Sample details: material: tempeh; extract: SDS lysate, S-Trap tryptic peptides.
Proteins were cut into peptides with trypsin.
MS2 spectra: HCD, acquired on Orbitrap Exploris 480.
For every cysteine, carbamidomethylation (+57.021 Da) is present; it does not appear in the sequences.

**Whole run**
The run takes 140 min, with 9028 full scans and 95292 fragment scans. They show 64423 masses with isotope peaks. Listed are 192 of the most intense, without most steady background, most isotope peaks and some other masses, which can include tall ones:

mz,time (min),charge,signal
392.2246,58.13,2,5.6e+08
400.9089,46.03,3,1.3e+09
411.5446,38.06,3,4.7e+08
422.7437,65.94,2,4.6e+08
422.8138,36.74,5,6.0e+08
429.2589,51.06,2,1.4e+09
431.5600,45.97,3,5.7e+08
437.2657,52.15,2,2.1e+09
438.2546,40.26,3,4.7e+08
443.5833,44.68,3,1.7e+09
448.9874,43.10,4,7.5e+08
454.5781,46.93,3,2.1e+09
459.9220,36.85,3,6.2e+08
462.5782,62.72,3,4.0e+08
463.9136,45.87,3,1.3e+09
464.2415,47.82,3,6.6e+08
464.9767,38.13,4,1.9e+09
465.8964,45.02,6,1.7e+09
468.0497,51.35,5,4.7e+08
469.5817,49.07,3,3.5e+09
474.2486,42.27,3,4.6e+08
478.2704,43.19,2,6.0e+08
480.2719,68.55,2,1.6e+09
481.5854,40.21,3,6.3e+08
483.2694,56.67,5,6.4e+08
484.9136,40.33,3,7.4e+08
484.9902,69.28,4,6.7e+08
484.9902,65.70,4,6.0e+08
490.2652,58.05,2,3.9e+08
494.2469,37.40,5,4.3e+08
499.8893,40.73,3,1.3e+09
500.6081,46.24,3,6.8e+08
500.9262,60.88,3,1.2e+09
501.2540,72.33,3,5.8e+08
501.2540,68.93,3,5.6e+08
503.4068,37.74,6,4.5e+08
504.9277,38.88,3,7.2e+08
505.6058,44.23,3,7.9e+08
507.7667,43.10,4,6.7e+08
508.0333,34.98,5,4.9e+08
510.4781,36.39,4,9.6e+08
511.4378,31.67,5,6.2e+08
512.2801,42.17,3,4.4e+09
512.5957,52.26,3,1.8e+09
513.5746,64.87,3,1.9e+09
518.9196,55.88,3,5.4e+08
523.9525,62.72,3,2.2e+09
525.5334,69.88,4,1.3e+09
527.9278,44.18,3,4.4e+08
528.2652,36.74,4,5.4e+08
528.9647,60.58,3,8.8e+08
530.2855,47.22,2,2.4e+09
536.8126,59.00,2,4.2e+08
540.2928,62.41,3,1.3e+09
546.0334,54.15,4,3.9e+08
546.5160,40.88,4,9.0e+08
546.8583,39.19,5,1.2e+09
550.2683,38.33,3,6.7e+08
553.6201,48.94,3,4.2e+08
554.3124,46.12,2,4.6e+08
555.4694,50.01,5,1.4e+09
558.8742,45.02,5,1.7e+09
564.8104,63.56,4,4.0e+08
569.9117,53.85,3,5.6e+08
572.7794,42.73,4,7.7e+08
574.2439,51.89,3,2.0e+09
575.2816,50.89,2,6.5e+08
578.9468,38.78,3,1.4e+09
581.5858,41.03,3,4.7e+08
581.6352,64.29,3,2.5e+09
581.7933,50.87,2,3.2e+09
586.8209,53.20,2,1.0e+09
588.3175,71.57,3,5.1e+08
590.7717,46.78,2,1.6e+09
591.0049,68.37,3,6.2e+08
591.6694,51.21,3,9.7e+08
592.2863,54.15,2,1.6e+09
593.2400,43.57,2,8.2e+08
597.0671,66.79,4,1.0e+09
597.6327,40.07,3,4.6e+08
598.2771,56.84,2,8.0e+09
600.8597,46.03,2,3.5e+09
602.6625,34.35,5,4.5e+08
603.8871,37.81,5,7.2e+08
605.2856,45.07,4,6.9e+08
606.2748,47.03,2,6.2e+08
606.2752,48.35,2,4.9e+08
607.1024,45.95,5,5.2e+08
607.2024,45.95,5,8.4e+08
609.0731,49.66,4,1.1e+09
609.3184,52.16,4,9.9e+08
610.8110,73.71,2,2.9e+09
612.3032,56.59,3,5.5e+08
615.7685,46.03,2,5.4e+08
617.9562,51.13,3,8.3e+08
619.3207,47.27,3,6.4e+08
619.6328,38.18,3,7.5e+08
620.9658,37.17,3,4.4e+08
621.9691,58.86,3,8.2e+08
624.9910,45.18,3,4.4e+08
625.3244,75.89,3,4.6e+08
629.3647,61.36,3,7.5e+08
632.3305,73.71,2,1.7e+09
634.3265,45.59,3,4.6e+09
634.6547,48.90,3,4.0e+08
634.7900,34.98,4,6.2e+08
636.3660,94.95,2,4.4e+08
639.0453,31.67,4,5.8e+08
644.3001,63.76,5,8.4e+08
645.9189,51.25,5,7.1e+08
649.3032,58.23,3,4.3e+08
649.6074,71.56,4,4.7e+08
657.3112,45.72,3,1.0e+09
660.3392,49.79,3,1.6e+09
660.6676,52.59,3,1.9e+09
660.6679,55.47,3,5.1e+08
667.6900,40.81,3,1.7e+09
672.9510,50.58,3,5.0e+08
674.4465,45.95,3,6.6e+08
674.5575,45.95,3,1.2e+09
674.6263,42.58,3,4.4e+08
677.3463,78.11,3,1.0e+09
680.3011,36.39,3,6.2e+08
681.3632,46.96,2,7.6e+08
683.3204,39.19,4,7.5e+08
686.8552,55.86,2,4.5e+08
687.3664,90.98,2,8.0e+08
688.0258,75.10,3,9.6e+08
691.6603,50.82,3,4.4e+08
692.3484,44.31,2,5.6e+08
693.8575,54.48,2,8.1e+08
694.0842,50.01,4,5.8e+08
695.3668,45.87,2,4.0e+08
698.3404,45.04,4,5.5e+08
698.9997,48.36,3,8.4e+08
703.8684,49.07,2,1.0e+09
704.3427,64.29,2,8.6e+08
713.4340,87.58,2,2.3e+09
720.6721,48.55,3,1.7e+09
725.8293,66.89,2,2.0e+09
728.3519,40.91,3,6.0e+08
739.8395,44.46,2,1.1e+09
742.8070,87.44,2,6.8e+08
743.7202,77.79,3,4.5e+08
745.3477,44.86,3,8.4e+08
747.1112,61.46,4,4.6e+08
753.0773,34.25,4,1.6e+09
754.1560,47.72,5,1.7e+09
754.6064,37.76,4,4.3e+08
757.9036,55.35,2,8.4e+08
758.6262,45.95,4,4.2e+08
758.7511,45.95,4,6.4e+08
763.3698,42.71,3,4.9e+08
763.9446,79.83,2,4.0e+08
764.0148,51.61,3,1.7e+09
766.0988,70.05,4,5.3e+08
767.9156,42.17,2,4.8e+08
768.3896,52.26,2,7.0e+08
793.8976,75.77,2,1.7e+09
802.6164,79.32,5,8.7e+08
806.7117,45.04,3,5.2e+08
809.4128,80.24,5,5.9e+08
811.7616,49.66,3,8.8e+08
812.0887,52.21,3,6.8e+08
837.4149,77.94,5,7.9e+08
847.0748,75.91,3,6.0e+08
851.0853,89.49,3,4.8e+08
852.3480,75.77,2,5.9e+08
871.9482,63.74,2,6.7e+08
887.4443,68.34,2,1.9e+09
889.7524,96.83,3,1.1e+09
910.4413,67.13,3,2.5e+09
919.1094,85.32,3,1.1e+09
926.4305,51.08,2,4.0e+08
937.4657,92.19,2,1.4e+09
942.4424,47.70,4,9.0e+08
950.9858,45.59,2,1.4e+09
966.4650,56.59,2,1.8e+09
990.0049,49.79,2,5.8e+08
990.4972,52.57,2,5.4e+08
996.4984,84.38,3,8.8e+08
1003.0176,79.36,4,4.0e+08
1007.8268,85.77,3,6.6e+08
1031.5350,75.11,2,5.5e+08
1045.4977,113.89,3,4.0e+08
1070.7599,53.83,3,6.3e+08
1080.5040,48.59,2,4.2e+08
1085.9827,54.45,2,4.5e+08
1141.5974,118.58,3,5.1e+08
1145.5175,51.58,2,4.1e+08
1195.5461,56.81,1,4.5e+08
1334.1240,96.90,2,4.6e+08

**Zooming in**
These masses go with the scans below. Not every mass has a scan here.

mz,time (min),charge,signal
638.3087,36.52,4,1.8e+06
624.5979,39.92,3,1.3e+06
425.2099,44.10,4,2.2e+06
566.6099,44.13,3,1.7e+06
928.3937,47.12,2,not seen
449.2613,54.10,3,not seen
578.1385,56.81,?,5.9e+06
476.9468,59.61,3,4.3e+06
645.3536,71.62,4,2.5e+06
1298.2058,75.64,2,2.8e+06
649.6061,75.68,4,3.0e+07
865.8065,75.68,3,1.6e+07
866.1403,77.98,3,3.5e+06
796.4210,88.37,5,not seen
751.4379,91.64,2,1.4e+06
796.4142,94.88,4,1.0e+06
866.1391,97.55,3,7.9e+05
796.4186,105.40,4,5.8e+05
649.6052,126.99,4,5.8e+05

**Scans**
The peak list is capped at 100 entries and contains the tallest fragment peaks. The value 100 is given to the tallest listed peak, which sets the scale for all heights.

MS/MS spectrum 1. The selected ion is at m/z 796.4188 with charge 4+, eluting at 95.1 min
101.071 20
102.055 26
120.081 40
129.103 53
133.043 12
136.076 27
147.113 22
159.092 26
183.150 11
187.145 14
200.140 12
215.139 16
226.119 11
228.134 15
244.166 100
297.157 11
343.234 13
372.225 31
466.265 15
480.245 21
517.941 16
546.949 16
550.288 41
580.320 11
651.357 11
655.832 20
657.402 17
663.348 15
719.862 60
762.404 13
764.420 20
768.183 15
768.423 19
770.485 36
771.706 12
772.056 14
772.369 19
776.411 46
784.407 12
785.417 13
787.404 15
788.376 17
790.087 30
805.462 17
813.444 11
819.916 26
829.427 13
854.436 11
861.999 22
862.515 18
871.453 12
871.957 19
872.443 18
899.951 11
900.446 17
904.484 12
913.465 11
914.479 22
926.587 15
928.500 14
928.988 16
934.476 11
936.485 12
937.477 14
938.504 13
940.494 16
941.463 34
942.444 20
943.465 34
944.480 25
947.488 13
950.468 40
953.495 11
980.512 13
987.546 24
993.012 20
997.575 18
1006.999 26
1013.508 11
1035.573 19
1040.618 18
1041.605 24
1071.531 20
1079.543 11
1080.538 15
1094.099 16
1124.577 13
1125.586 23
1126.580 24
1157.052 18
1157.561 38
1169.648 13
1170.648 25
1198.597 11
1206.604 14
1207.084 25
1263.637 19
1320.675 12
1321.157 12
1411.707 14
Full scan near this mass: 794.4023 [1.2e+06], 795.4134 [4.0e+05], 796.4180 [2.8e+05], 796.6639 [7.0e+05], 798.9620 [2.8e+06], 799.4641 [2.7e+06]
Peak annotations: 147.113 is y1+ +K | 244.166 is y2+ +P | 343.234 is y3+ +V | 657.402 is y6+ +NVT | 770.485 is y7+ +L | 1040.618 is y10+ +NGV | 1169.648 is y11+ +E | 936.485 is y17++ | 914.479 is b7+ | 550.288 is b9++ +AN | 655.832 is b11++ +PN | 719.862 is b12++ +Q | 480.245 is b12+++ | 776.411 is b13++ +I | 517.941 is b13+++ | 819.916 is b14++ +S | 546.949 is b14+++ | 899.951 is b15++ +C | 950.468 is b16++ +T | 1006.999 is b17++ +L | 1071.531 is b18++ +E | 1157.052 is b20++ +NG | 771.706 is b20+++ | 1206.604 is b21++ +V | 913.465 is b24+++ +LNV | 129.103 is y1-H2O+ | 1125.586 is y21-H2O++ | 941.463 is b16-H2O++ | 1411.707 is b25-NH3++ | 101.071 is imm Q | 102.055 is imm E | 120.081 is imm F | 133.043 is imm C(cam) | 900.446 is b15++ M+1 | 1157.561 is b20++ M+1 | 1170.648 is y11+ M+1
Best match: RFRLPEDANPNQISCTLENGVLNVTVPK as its M+1 isotope
Match confidence: low, 60%
Runners-up: RFRLPEDANPNQISCTLEN[Deamidated]GVLNVTVPK - very low, 35%
The extra dalton could be deamidation or an isotope peak.

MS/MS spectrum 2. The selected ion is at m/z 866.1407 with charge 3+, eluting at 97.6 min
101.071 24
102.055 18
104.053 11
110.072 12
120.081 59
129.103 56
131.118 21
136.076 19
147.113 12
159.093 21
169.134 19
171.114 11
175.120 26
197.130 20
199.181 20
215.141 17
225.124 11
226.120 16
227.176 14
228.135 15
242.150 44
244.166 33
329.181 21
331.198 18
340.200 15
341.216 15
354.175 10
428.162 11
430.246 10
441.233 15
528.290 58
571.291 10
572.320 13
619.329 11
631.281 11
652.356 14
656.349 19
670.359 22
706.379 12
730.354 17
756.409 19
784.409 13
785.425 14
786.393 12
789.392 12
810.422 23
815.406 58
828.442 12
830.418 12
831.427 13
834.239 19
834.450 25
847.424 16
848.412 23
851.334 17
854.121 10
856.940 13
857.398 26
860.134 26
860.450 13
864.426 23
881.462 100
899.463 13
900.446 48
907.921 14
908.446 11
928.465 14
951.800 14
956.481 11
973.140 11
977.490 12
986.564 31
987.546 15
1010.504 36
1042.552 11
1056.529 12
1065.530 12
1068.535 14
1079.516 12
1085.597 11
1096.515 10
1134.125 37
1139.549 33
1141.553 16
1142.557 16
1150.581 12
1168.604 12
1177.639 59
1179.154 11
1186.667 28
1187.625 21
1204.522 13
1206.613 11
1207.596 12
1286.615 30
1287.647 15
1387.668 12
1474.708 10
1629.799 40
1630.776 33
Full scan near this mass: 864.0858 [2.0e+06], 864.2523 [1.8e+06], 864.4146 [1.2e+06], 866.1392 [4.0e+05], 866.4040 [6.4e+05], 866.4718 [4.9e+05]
Peak annotations: 147.113 is y1+ +K | 244.166 is y2+ +P | 331.198 is y3+ +S | 986.564 is y10+ | 1186.667 is y12+ +TV | 1085.597 is y20++ | 1134.125 is y21++ +P | 1177.639 is y22++ +S | 785.425 is y22+++ | 242.150 is b2+ +LQ | 329.181 is b3+ +S | 129.103 is y1-H2O+ | 225.124 is b2-NH3+ | 860.134 is prec-NH3+++ | 101.071 is imm Q | 102.055 is imm E
Best match: LQSPDDERKQIVTVEGGLSVISPK as its M+1 isotope
Match confidence: low, 40%

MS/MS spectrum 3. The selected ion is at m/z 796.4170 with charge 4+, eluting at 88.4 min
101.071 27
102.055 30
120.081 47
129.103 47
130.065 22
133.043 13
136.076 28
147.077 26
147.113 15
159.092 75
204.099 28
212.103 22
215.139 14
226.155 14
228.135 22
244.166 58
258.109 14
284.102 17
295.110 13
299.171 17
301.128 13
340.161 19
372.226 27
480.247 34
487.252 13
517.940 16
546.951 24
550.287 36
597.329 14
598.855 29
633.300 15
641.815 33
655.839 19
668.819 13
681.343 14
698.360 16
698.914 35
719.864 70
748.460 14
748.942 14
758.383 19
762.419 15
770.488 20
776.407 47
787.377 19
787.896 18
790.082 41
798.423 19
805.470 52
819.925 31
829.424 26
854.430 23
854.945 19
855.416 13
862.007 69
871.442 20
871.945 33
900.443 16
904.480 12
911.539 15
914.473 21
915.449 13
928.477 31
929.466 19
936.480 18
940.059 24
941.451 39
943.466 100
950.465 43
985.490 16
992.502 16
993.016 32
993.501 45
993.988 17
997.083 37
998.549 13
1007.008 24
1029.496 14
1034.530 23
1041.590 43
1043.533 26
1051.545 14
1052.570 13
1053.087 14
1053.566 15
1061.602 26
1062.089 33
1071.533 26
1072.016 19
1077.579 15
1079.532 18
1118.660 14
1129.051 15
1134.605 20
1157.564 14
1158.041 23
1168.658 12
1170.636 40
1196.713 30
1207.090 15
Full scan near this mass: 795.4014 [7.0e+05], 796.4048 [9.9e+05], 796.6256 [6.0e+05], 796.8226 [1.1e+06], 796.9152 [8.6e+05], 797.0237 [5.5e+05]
Peak annotations: 147.113 is y1+ +K | 244.166 is y2+ +P | 770.488 is y7+ | 1041.590 is y10+ +N[Deamidated]GV | 1170.636 is y11+ +E | 550.287 is b9++ | 655.839 is b11++ +PN | 719.864 is b12++ +Q | 480.247 is b12+++ | 776.407 is b13++ +I | 517.940 is b13+++ | 819.925 is b14++ +S | 546.951 is b14+++ | 950.465 is b16++ +CT | 1007.008 is b17++ +L | 1071.533 is b18++ +E | 1129.051 is b19++ +N[Deamidated] | 1157.564 is b20++ +G | 1207.090 is b21++ +V | 129.103 is y1-H2O+ | 226.155 is y2-H2O+ | 928.477 is y17-NH3++ | 985.490 is y18-NH3++ | 941.451 is b16-H2O++ | 340.161 is int(PNQ) | 101.071 is imm Q | 102.055 is imm E | 120.081 is imm F | 133.043 is imm C(cam)
Best match: RFRLPEDANPNQISCTLEN[Deamidated]GVLNVTVPK
Match confidence: high, 98%

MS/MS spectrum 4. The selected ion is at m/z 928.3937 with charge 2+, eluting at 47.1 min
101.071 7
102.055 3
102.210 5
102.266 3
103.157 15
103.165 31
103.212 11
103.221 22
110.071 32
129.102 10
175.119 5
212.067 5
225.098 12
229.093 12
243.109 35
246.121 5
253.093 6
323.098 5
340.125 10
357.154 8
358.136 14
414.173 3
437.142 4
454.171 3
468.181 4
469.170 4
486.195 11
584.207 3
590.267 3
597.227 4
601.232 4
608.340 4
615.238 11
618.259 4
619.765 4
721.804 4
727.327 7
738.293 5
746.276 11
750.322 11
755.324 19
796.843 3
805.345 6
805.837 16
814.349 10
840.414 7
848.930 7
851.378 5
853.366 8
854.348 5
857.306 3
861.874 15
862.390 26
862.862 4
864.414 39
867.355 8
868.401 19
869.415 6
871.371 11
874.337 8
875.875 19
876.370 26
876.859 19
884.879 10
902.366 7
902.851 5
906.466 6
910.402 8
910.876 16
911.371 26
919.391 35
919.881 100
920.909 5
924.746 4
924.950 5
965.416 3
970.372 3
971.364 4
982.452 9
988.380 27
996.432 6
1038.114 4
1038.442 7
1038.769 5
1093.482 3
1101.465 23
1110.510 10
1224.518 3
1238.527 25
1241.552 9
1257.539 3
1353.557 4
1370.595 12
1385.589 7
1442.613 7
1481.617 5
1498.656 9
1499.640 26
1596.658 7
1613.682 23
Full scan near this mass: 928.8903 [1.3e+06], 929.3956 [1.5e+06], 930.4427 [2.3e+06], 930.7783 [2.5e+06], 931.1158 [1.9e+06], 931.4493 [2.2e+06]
Peak annotations: 243.109 is y2+ +HS | 358.136 is y3+ +D | 486.195 is y4+ +Q | 615.238 is y5+ +E | 746.276 is y6+ +M | 874.337 is y7+ +Q | 988.380 is y8+ +N | 1101.465 is y9+ +L | 1238.527 is y10+ +H | 619.765 is y10++ | 1385.589 is y11+ +F | 1442.613 is y12+ +G | 721.804 is y12++ | 1499.640 is y13+ +G | 750.322 is y13++ | 814.349 is y14++ +Q | 871.371 is y15++ +N | 229.093 is b2+ +NN | 357.154 is b3+ +Q | 414.173 is b4+ +G | 618.259 is b6+ +GF | 755.324 is b7+ +H | 868.401 is b8+ +L | 982.452 is b9+ +N | 1110.510 is b10+ +Q | 1241.552 is b11+ +M | 1370.595 is b12+ +E | 1498.656 is b13+ +Q | 1613.682 is b14+ +D | 875.875 is b15++ +H | 225.098 is y2-H2O+ | 468.181 is y4-H2O+ | 469.170 is y4-NH3+ | 597.227 is y5-H2O+ | 857.306 is y7-NH3+ | 970.372 is y8-H2O+ | 971.364 is y8-NH3+ | 805.345 is y14-H2O++ | 805.837 is y14-NH3++ | 862.862 is y15-NH3++ | 212.067 is b2-NH3+ | 340.125 is b3-NH3+ | 454.171 is b5-NH3+ | 601.232 is b6-NH3+ | 738.293 is b7-NH3+ | 851.378 is b8-NH3+ | 965.416 is b9-NH3+ | 1093.482 is b10-NH3+ | 1224.518 is b11-NH3+ | 1353.557 is b12-NH3+ | 1481.617 is b13-NH3+ | 1596.658 is b14-NH3+ | 867.355 is b15-NH3++ | 590.267 is a6+ | 727.327 is a7+ | 840.414 is a8+ | 919.391 is prec-H2O++ | 919.881 is prec-NH3++ | 253.093 is int(DH) | 101.071 is imm Q | 102.055 is imm E | 110.071 is imm H | 876.370 is b15++ M+1
Best match: NNQGGFHLNQMEQDHS
Match confidence: high, 99%

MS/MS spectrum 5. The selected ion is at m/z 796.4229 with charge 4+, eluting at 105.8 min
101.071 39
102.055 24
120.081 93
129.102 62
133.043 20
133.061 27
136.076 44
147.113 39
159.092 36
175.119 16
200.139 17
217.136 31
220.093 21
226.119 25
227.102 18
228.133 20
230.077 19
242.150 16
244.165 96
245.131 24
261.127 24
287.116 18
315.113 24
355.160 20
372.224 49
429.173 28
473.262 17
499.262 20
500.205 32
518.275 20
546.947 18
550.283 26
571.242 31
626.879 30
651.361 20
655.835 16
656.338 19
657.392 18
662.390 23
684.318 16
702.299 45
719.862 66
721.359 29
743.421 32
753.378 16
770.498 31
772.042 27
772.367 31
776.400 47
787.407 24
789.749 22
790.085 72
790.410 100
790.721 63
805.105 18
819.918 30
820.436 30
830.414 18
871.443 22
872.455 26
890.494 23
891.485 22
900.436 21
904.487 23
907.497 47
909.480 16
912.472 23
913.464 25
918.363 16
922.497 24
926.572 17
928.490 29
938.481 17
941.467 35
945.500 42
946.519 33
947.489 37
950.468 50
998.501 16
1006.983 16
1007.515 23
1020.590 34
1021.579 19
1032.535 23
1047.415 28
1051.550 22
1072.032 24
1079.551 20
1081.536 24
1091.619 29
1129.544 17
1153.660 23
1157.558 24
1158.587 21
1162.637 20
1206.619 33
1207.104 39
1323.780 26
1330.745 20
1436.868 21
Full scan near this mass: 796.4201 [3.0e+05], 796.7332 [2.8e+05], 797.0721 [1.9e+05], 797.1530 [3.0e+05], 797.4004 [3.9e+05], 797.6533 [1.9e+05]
Peak annotations: 147.113 is y1+ +K | 244.165 is y2+ +P | 657.392 is y6+ | 926.572 is y9+ +GVL | 872.455 is y16++ | 550.283 is b9++ | 655.835 is b11++ +PN | 719.862 is b12++ +Q | 776.400 is b13++ +I | 819.918 is b14++ +S | 546.947 is b14+++ | 950.468 is b16++ +CT | 1006.983 is b17++ +L | 913.464 is b24+++ | 129.102 is y1-H2O+ | 1081.536 is b9-H2O+ | 941.467 is b16-H2O++ | 998.501 is b17-NH3++ | 101.071 is imm Q | 102.055 is imm E | 120.081 is imm F | 133.043 is imm C(cam) | 656.338 is b11++ M+1
Best match: RFRLPEDANPNQISCTLENGVLNVTVPK as its M+1 isotope
Match confidence: medium, 65%
Runners-up: RFRLPEDANPNQISCTLEN[Deamidated]GVLNVTVPK - very low, 25%
The extra dalton could be deamidation or an isotope peak.

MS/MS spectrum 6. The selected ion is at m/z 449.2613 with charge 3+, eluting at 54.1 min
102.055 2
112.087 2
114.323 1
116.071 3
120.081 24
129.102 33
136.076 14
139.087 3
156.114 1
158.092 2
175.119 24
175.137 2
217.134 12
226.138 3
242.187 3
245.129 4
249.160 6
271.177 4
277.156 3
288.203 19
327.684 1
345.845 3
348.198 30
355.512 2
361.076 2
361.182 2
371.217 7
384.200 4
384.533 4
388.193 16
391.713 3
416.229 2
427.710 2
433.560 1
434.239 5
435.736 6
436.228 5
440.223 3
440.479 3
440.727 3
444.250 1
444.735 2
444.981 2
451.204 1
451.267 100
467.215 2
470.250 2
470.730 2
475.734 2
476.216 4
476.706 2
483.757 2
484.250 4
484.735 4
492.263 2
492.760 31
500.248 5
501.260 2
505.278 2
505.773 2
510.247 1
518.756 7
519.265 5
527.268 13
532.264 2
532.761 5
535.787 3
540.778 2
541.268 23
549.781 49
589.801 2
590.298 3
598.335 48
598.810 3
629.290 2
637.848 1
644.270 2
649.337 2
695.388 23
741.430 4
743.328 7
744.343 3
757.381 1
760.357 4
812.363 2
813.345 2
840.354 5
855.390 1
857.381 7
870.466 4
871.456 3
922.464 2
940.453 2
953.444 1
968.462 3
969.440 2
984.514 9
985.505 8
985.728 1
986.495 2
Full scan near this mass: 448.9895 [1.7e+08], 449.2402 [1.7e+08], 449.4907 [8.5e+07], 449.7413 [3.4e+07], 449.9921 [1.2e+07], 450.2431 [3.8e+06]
Peak annotations: 175.119 is y1+ +R | 288.203 is y2+ +I | 451.267 is y3+ +Y | 226.138 is y3++ | 695.388 is b5+ | 348.198 is b5++ | 391.713 is b6++ +S | 158.092 is y1-NH3+ | 271.177 is y2-NH3+ | 434.239 is y3-NH3+ | 120.081 is b2-NH3++ | 112.087 is imm R-NH3 | 136.076 is imm Y
Best match: VRYYLSIYIR
Match confidence: low, 55%

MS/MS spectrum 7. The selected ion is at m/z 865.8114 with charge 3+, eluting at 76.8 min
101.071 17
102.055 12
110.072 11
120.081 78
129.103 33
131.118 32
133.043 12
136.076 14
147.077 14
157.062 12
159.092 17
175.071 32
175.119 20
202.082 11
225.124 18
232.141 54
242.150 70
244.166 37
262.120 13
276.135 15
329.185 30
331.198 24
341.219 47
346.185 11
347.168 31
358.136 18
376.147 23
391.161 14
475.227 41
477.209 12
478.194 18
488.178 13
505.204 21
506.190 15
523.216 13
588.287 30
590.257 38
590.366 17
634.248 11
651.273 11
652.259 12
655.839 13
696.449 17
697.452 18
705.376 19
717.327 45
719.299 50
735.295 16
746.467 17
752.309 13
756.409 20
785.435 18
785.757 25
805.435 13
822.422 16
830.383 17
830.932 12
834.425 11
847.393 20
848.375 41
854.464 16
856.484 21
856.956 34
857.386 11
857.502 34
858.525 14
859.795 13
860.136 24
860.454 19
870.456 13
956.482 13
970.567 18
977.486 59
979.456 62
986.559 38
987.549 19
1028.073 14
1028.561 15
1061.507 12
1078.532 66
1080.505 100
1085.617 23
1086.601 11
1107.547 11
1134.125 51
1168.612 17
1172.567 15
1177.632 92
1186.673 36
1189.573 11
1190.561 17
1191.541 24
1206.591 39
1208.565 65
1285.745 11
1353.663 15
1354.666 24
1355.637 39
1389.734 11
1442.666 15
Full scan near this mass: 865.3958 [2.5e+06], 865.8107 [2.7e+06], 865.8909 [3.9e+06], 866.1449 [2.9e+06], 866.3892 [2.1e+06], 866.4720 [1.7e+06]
Peak annotations: 244.166 is y2+ +PK | 331.198 is y3+ +S | 857.502 is y9+ | 986.559 is y10+ +E | 1085.617 is y11+ +V | 1186.673 is y12+ +T | 1285.745 is y13+ +V | 970.567 is y18++ | 1028.073 is y19++ +D | 1134.125 is y21++ +PD | 1177.632 is y22++ +S | 242.150 is b2+ +LQ | 329.185 is b3+ +S | 655.839 is b11++ | 705.376 is b12++ +V | 805.435 is b14++ +TV | 129.103 is y1-H2O+ | 1168.612 is y22-H2O++ | 225.124 is b2-NH3+ | 859.795 is prec-H2O+++ | 860.136 is prec-NH3+++ | 341.219 is int(QIV) | 101.071 is imm Q | 102.055 is imm E
Best match: LQSPDDERKQIVTVEGGLSVISPK
Match confidence: fairly high, 90%

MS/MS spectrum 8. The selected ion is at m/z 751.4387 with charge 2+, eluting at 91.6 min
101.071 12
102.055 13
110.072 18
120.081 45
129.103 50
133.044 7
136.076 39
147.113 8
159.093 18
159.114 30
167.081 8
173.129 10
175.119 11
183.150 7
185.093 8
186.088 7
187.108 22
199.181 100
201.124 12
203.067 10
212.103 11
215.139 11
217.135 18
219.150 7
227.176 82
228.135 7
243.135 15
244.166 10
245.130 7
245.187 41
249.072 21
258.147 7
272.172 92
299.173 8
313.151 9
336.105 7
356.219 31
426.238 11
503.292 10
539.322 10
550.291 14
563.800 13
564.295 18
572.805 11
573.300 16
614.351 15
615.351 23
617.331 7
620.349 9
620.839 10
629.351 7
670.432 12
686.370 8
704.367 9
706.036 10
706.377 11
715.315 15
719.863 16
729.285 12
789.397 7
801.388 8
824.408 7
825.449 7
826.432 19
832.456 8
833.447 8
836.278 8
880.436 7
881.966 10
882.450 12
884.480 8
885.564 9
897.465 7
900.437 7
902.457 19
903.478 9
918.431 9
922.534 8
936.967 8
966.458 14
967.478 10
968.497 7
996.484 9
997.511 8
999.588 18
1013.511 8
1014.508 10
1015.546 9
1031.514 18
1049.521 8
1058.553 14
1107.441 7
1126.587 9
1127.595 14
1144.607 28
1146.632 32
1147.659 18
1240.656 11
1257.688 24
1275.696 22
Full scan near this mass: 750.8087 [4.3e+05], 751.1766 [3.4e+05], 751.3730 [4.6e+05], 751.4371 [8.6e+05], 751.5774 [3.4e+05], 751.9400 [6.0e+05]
Peak annotations: 245.187 is y2+ +LL | 999.588 is y9+ | 1275.696 is y11+ +EF | 227.176 is b2+ +IL | 356.219 is b3+ +E | 503.292 is b4+ +F | 617.331 is b5+ +N | 704.367 is b6+ +S | 832.456 is b7+ +K | 1144.607 is b10+ +PNT | 572.805 is b10++ | 1257.688 is b11+ +L | 629.351 is b11++ | 1126.587 is b10-H2O+ | 563.800 is b10-H2O++ | 564.295 is b10-NH3++ | 1240.656 is b11-NH3+ | 620.349 is b11-H2O++ | 620.839 is b11-NH3++ | 199.181 is a2+ | 313.151 is int(PNT) | 426.238 is int(PNTL) | 539.322 is int(PNTLL) | 102.055 is imm E | 120.081 is imm F
Best match: ILEFNSKPNTLLL
Match confidence: high, 99%

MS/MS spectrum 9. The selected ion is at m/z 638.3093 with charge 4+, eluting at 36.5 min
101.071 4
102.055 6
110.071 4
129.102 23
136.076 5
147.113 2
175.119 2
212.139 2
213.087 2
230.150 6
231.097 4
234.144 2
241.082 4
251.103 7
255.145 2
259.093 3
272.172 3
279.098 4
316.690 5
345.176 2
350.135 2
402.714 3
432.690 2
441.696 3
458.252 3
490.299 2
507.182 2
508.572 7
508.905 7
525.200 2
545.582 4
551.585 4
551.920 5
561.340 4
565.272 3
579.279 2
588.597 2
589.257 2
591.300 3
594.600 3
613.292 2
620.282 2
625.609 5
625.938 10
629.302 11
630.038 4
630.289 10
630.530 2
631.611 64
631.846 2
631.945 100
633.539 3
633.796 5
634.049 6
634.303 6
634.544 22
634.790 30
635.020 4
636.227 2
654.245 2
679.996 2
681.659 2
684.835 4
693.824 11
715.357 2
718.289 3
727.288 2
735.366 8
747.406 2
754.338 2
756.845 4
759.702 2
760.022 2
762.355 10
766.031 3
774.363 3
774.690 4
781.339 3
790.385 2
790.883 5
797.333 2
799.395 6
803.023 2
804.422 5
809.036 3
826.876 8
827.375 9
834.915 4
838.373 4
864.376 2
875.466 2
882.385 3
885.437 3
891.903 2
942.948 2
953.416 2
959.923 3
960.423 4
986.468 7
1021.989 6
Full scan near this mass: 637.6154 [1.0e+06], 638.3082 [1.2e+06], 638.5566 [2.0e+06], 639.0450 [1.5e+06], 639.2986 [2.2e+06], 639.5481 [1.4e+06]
Peak annotations: 147.113 is y1+ +K | 234.144 is y2+ +S | 490.299 is y4+ +QK | 561.340 is y5+ +A | 316.690 is y6++ +A | 747.406 is y7+ +D | 804.422 is y8+ +G | 402.714 is y8++ | 875.466 is y9+ +A | 684.835 is y13++ | 735.366 is y14++ +T | 799.395 is y15++ +Q | 834.915 is y16++ +A | 885.437 is y17++ +T | 942.948 is y18++ +D | 986.468 is y19++ +S | 1021.989 is y20++ +A | 681.659 is y20+++ | 774.363 is y22+++ +DY | 230.150 is b2+ +TK | 345.176 is b3+ +D | 579.279 is b5+ +YA | 781.339 is b7+ +SD | 882.385 is b8+ +T | 441.696 is b8++ | 953.416 is b9+ +A | 756.845 is b14++ | 838.373 is b15++ +Y | 959.923 is b18++ +AGD | 129.102 is y1-H2O+ | 790.385 is y15-H2O++ | 790.883 is y15-NH3++ | 212.139 is b2-H2O+ | 864.376 is b8-H2O+ | 432.690 is b8-H2O++ | 633.796 is prec-H2O++++ | 634.049 is prec-NH3++++ | 350.135 is int(DYA) | 101.071 is imm Q | 136.076 is imm Y | 634.303 is prec-NH3++++ M+1 | 960.423 is b18++ M+1
Best match: TKDYASDTAQTSKDYAGDAAQKSK
Match confidence: high, 99%

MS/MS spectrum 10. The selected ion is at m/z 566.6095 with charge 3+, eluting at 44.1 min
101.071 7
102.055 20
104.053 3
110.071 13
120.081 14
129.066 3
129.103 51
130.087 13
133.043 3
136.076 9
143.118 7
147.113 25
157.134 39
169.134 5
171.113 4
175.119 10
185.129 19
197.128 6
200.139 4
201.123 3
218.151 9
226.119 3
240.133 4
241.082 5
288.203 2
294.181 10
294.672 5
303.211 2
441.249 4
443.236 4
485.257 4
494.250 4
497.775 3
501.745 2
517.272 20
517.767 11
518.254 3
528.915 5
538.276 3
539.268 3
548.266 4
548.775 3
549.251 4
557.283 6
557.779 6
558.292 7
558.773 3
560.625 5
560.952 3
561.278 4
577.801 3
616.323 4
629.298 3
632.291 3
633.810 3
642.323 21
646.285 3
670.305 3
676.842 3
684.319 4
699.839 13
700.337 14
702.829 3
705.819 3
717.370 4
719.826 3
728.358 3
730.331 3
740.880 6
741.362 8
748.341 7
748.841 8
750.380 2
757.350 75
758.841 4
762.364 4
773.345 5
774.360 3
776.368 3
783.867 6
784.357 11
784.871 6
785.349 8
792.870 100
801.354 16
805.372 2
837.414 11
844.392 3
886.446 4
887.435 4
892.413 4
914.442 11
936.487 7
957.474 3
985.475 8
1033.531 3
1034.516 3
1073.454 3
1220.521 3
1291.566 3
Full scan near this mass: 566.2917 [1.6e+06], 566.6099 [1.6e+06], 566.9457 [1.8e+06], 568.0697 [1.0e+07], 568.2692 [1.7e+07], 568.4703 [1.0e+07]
Peak annotations: 147.113 is y1+ +K | 294.181 is y2+ +F | 441.249 is y3+ +F | 741.362 is y6+ +GNE | 577.801 is y9++ +REK | 642.323 is y10++ +E | 699.839 is y11++ +D | 757.350 is y12++ +D | 792.870 is y13++ +A | 528.915 is y13+++ | 185.129 is b2+ +LA | 700.337 is b6+ | 957.474 is b8+ +EK | 629.298 is b11++ +GNE | 702.829 is b12++ +F | 776.368 is b13++ +F | 129.103 is y1-H2O+ | 130.087 is y1-NH3+ | 633.810 is y10-NH3++ | 748.341 is y12-H2O++ | 748.841 is y12-NH3++ | 783.867 is y13-H2O++ | 784.357 is y13-NH3++ | 157.134 is a2+ | 102.055 is imm E | 120.081 is imm F
Best match: LADDEREKGNEFFK
Match confidence: high, 99%

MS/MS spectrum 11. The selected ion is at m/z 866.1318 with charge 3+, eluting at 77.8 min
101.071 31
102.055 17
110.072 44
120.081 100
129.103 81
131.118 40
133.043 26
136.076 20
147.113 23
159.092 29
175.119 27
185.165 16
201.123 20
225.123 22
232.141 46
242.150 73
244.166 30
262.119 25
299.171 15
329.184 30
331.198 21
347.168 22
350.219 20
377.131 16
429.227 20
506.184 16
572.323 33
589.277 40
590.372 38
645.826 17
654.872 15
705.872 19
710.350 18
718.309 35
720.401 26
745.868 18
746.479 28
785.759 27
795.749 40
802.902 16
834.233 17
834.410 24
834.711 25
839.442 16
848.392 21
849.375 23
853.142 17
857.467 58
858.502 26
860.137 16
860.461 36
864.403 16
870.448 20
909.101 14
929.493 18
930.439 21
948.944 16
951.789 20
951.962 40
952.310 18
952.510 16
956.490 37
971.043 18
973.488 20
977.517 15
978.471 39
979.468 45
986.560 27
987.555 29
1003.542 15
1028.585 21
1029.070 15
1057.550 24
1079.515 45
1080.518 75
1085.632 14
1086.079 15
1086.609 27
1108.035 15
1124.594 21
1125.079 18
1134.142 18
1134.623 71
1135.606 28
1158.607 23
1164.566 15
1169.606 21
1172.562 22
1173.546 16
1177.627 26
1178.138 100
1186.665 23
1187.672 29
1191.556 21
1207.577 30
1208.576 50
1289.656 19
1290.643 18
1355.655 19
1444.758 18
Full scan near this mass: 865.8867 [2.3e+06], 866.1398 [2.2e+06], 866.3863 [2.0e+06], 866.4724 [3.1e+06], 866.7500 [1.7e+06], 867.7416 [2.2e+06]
Compared with scan 7, the neutral mass is about 0.96 Da heavier. The peaks in common include that scan's b2+, b3+, y2+, y3+, y10+, y11+ and y12+. Moved by the same mass, divided by the ion's charge: that scan's b12++ to 705.872, y18++ to 971.043, y21++ to 1134.623, y22++ to 1178.138.
Peak annotations: 147.113 is y1+ +K | 244.166 is y2+ +P | 331.198 is y3+ +S | 986.560 is y10+ | 1085.632 is y11+ +V | 1186.665 is y12+ +T | 971.043 is y18++ | 1028.585 is y19++ +D | 1086.079 is y20++ +D | 1134.623 is y21++ +P | 1178.138 is y22++ +S | 785.759 is y22+++ | 242.150 is b2+ +LQ | 329.184 is b3+ +S | 705.872 is b12++ | 870.448 is b15++ +TVE | 129.103 is y1-H2O+ | 1169.606 is y22-NH3++ | 225.123 is b2-NH3+ | 1124.594 is b21-H2O++ | 1125.079 is b21-NH3++ | 860.137 is prec-H2O+++ | 860.461 is prec-NH3+++ | 101.071 is imm Q | 102.055 is imm E | 987.555 is y10+ M+1 | 1187.672 is y12+ M+1
Best match: LQSPDDERKQ[Deamidated]IVTVEGGLSVISPK
Match confidence: fairly high, 85%
Runners-up: LQSPDDER[Deamidated]KQIVTVEGGLSVISPK - very low, 5%
Positional isomers that this scan does not fully resolve.

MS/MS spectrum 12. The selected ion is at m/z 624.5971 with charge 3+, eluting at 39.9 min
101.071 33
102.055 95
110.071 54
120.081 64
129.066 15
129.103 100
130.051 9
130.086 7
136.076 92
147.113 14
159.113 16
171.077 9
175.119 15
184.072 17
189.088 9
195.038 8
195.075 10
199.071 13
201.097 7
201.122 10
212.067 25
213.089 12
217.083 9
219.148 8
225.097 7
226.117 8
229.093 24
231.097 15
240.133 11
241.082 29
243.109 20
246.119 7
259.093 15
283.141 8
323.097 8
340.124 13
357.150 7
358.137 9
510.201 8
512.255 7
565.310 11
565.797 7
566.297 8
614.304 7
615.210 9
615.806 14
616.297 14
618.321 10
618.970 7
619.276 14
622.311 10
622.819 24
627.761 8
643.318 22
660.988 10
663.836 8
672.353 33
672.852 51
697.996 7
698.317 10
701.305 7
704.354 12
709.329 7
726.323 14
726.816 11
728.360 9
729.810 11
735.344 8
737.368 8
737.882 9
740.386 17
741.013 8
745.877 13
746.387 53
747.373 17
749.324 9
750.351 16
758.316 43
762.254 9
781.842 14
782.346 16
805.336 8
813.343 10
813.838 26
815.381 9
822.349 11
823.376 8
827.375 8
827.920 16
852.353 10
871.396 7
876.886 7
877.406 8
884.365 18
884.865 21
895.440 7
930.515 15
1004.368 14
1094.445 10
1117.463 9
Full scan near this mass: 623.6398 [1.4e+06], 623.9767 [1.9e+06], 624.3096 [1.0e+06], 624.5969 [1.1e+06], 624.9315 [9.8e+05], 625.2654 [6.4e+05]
Against scan 4, the neutral mass is about 16.00 Da heavier. The peaks in common include scan 4's b2+, b3+, y2+ and y3+. Shifted by that mass, divided by the ion's charge: that scan's y8+ to 1004.368, y9+ to 1117.463, y10++ to 627.761, y12++ to 729.810, y13++ to 758.316.
Peak annotations: 243.109 is y2+ +HS | 358.137 is y3+ +D | 1004.368 is y8+ | 1117.463 is y9+ +L | 627.761 is y10++ +H | 701.305 is y11++ +F | 729.810 is y12++ +G | 758.316 is y13++ +G | 822.349 is y14++ +Q | 229.093 is b2+ +NN | 357.150 is b3+ +Q | 225.097 is y2-H2O+ | 726.323 is y13-CH4SO++ | 813.343 is y14-H2O++ | 813.838 is y14-NH3++ | 212.067 is b2-NH3+ | 340.124 is b3-NH3+ | 749.324 is b13-NH3++ | 201.097 is a2+ | 101.071 is imm Q | 102.055 is imm E | 110.071 is imm H | 120.081 is imm F
Best match: NNQGGFHLNQM[Oxidation]EQDHS
Match confidence: high, 99%

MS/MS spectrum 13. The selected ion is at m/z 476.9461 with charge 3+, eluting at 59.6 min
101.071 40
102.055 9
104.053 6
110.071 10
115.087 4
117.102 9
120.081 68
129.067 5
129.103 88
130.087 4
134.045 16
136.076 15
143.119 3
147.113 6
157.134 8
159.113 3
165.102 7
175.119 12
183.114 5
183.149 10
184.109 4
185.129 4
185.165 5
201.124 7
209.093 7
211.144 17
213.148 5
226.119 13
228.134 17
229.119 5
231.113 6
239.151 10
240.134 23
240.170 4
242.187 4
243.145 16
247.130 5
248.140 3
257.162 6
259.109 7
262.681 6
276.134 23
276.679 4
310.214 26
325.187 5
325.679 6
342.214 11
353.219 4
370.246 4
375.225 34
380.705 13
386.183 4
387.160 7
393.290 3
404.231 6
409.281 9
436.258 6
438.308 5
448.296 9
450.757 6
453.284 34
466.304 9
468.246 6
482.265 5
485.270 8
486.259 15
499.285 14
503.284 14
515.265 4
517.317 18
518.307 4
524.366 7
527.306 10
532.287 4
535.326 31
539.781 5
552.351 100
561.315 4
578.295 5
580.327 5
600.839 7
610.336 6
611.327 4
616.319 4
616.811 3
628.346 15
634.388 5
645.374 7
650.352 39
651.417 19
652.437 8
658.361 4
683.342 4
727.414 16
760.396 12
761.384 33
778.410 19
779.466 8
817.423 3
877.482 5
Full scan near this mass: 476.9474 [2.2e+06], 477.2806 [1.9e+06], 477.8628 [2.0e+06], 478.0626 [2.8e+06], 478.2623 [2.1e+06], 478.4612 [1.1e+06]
Peak annotations: 134.045 is y1+ +D | 247.130 is y2+ +L | 375.225 is y3+ +K | 503.284 is y4+ +Q | 650.352 is y5+ +F | 325.679 is y5++ | 778.410 is y6+ +Q | 877.482 is y7+ +V | 243.145 is b2+ +NK | 453.284 is b4+ +PL | 552.351 is b5+ +V | 276.679 is b5++ | 651.417 is b6+ +V | 229.119 is y2-H2O+ | 485.270 is y4-H2O+ | 486.259 is y4-NH3+ | 760.396 is y6-H2O+ | 761.384 is y6-NH3+ | 380.705 is y6-H2O++ | 226.119 is b2-NH3+ | 436.258 is b4-NH3+ | 535.326 is b5-NH3+ | 634.388 is b6-NH3+ | 183.149 is int(PL-CO) | 211.144 is int(PL) | 228.134 is int(VQ) | 242.187 is int(KL) | 248.140 is int(QF-CO) | 257.162 is int(QK) | 276.134 is int(QF) | 310.214 is int(PLV) | 370.246 is int(QKL) | 404.231 is int(FQK) | 409.281 is int(PLVV) | 438.308 is int(KPLV) | 517.317 is int(FQKL) | 532.287 is int(QFQK) | 101.071 is imm Q | 120.081 is imm F
Best match: NKPLVVQFQKLD
Match confidence: high, 99%

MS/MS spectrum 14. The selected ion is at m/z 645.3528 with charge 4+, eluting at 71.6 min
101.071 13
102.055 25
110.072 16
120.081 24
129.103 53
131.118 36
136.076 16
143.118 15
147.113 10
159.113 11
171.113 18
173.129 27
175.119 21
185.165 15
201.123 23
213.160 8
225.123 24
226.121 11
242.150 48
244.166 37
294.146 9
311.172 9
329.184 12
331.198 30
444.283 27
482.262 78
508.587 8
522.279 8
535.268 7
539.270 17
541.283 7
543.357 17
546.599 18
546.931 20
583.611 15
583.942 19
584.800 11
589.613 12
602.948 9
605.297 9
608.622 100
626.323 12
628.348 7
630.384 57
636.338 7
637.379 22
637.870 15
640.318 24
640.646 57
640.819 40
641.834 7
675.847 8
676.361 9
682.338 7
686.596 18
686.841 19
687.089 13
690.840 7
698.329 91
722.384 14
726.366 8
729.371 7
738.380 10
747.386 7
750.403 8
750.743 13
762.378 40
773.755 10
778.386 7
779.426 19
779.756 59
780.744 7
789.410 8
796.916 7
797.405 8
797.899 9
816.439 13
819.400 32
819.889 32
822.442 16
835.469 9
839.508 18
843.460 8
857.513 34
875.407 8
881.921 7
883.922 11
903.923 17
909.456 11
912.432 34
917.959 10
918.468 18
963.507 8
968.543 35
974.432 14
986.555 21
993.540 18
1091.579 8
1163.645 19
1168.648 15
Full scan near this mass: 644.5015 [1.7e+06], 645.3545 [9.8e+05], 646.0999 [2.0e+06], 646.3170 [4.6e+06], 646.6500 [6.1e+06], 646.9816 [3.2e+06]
Against scan 7, the neutral mass is about 17.03 Da lighter. Shared peaks include that scan's b2+, b3+, y2+, y3+, y9+ and y10+. Shifted by that mass, divided by the ion's charge: scan 7's b14++ to 796.916.
Peak annotations: 147.113 is y1+ +K | 244.166 is y2+ +P | 331.198 is y3+ +S | 444.283 is y4+ +I | 543.357 is y5+ +V | 630.384 is y6+ +S | 857.513 is y9+ +GGL | 986.555 is y10+ +E | 750.743 is y21+++ | 779.756 is y22+++ +S | 822.442 is y23+++ +Q | 242.150 is b2+ +LQ | 329.184 is b3+ +S | 535.268 is b9++ | 747.386 is b13++ | 796.916 is b14++ +V | 918.468 is b17++ +EGG | 129.103 is y1-H2O+ | 839.508 is y9-H2O+ | 968.543 is y10-H2O+ | 1168.648 is y12-H2O+ | 225.123 is b2-NH3+ | 311.172 is b3-H2O+ | 738.380 is b13-H2O++ | 909.456 is b17-H2O++ | 101.071 is imm Q | 102.055 is imm E
Best match: LQSPDDERKQ[Ammonia-loss]IVTVEGGLSVISPK
Match confidence: medium, 70%

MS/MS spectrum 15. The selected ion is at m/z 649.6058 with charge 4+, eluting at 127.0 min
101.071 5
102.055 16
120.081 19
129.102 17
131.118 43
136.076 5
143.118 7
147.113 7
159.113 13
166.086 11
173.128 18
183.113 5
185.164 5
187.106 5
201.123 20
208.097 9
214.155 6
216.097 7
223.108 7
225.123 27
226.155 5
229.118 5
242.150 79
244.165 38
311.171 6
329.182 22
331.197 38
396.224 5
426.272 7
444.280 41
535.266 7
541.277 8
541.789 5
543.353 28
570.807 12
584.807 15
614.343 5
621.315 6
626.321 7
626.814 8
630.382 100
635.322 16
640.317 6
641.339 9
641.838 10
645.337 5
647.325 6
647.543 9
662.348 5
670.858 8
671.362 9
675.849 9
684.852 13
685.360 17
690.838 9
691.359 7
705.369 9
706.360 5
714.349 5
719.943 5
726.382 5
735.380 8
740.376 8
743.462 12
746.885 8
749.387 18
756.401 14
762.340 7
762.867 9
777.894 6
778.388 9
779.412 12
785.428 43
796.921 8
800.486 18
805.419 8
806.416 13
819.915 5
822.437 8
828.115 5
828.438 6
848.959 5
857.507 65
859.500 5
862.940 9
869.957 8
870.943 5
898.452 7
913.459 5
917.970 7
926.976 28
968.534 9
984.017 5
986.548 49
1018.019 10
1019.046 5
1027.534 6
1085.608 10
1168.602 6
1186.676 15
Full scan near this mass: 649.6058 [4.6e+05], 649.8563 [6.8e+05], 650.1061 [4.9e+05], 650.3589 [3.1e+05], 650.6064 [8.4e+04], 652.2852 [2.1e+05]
The same neutral mass as scan 7, at another charge, but 50 min later. Recurring here: scan 7's b12++, b14++, y2+, y3+, y9+, y10+, y11+ and y12+.
Peak annotations: 147.113 is y1+ +K | 244.165 is y2+ +P | 331.197 is y3+ +S | 444.280 is y4+ +I | 543.353 is y5+ +V | 630.382 is y6+ +S | 743.462 is y7+ +L | 800.486 is y8+ +G | 857.507 is y9+ +G | 986.548 is y10+ +E | 1085.608 is y11+ +V | 1186.676 is y12+ +T | 756.401 is y21+++ | 785.428 is y22+++ +S | 828.115 is y23+++ +Q | 242.150 is b2+ +LQ | 329.182 is b3+ +S | 535.266 is b9++ | 705.369 is b12++ +QIV | 805.419 is b14++ +TV | 869.957 is b15++ +E | 898.452 is b16++ +G | 926.976 is b17++ +G | 129.102 is y1-H2O+ | 226.155 is y2-H2O+ | 426.272 is y4-H2O+ | 968.534 is y10-H2O+ | 225.123 is b2-NH3+ | 311.171 is b3-H2O+ | 647.325 is b11-NH3++ | 746.885 is b13-H2O++ | 796.921 is b14-NH3++ | 917.970 is b17-H2O++ | 1018.019 is b19-H2O++ | 214.155 is a2+ | 645.337 is prec-NH3++++ | 159.113 is int(SV-CO) | 173.128 is int(VT-CO) | 183.113 is int(VT-H2O) | 187.106 is int(SV) | 201.123 is int(VT) | 216.097 is int(QS) | 229.118 is int(VE) | 101.071 is imm Q | 102.055 is imm E
Best match: LQSPDDERKQIVTVEGGLSVISPK
Match confidence: high, 99%

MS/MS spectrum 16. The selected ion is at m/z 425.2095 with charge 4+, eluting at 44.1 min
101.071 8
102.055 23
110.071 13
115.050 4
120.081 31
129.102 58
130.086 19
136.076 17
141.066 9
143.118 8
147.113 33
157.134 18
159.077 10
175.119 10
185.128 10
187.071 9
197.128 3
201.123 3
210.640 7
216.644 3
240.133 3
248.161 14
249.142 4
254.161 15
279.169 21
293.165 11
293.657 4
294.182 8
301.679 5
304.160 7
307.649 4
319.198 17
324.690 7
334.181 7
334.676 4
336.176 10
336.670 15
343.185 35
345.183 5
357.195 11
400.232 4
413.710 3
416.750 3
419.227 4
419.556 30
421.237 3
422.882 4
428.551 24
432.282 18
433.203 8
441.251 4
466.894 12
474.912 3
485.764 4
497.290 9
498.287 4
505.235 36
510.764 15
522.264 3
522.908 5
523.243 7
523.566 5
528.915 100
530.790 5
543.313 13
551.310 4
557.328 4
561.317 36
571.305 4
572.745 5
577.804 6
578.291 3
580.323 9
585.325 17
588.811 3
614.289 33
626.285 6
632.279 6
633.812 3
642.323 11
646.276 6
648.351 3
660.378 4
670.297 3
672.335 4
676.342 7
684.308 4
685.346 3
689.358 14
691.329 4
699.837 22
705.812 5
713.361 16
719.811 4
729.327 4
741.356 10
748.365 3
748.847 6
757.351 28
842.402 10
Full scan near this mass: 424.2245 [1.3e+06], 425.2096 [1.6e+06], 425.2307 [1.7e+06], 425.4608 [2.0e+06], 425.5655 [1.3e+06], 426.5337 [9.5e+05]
Same neutral mass as scan 10, at another charge and at about the same time. Shared peaks include scan 10's y2+, y3+, y6+, y9++, y10++, y11++, y12++ and y13+++.
Peak annotations: 147.113 is y1+ +K | 294.182 is y2+ +F | 441.251 is y3+ +F | 741.356 is y6+ +GNE | 577.804 is y9++ +REK | 642.323 is y10++ +E | 428.551 is y10+++ | 699.837 is y11++ +D | 466.894 is y11+++ | 757.351 is y12++ +D | 505.235 is y12+++ | 528.915 is y13+++ +A | 185.128 is b2+ +LA | 129.102 is y1-H2O+ | 130.086 is y1-NH3+ | 633.812 is y10-NH3++ | 691.329 is y11-NH3++ | 157.134 is a2+ | 102.055 is imm E | 120.081 is imm F
Best match: LADDEREKGNEFFK
Match confidence: high, 99%

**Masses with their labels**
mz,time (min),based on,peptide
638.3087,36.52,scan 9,TKDYASDTAQTSKDYAGDAAQKSK
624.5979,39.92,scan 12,NNQGGFHLNQM[Oxidation]EQDHS
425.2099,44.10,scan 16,LADDEREKGNEFFK
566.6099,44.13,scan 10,LADDEREKGNEFFK
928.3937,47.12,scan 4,NNQGGFHLNQMEQDHS
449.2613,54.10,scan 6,VRYYLSIYIR (uncertain)
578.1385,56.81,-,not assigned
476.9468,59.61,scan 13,NKPLVVQFQKLD
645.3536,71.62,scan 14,LQSPDDERKQ[Ammonia-loss]IVTVEGGLSVISPK (uncertain)
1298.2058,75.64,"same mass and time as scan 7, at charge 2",LQSPDDERKQIVTVEGGLSVISPK
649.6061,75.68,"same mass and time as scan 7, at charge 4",LQSPDDERKQIVTVEGGLSVISPK
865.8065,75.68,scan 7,LQSPDDERKQIVTVEGGLSVISPK
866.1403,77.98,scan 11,LQSPDDERKQ[Deamidated]IVTVEGGLSVISPK (site uncertain)
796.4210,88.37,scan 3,RFRLPEDANPNQISCTLEN[Deamidated]GVLNVTVPK
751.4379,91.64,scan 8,ILEFNSKPNTLLL
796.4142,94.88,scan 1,RFRLPEDANPNQISCTLENGVLNVTVPK as its M+1 isotope (uncertain)
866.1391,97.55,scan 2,LQSPDDERKQIVTVEGGLSVISPK as its M+1 isotope (only a guess)
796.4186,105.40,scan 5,RFRLPEDANPNQISCTLENGVLNVTVPK as its M+1 isotope (uncertain)
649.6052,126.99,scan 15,LQSPDDERKQIVTVEGGLSVISPK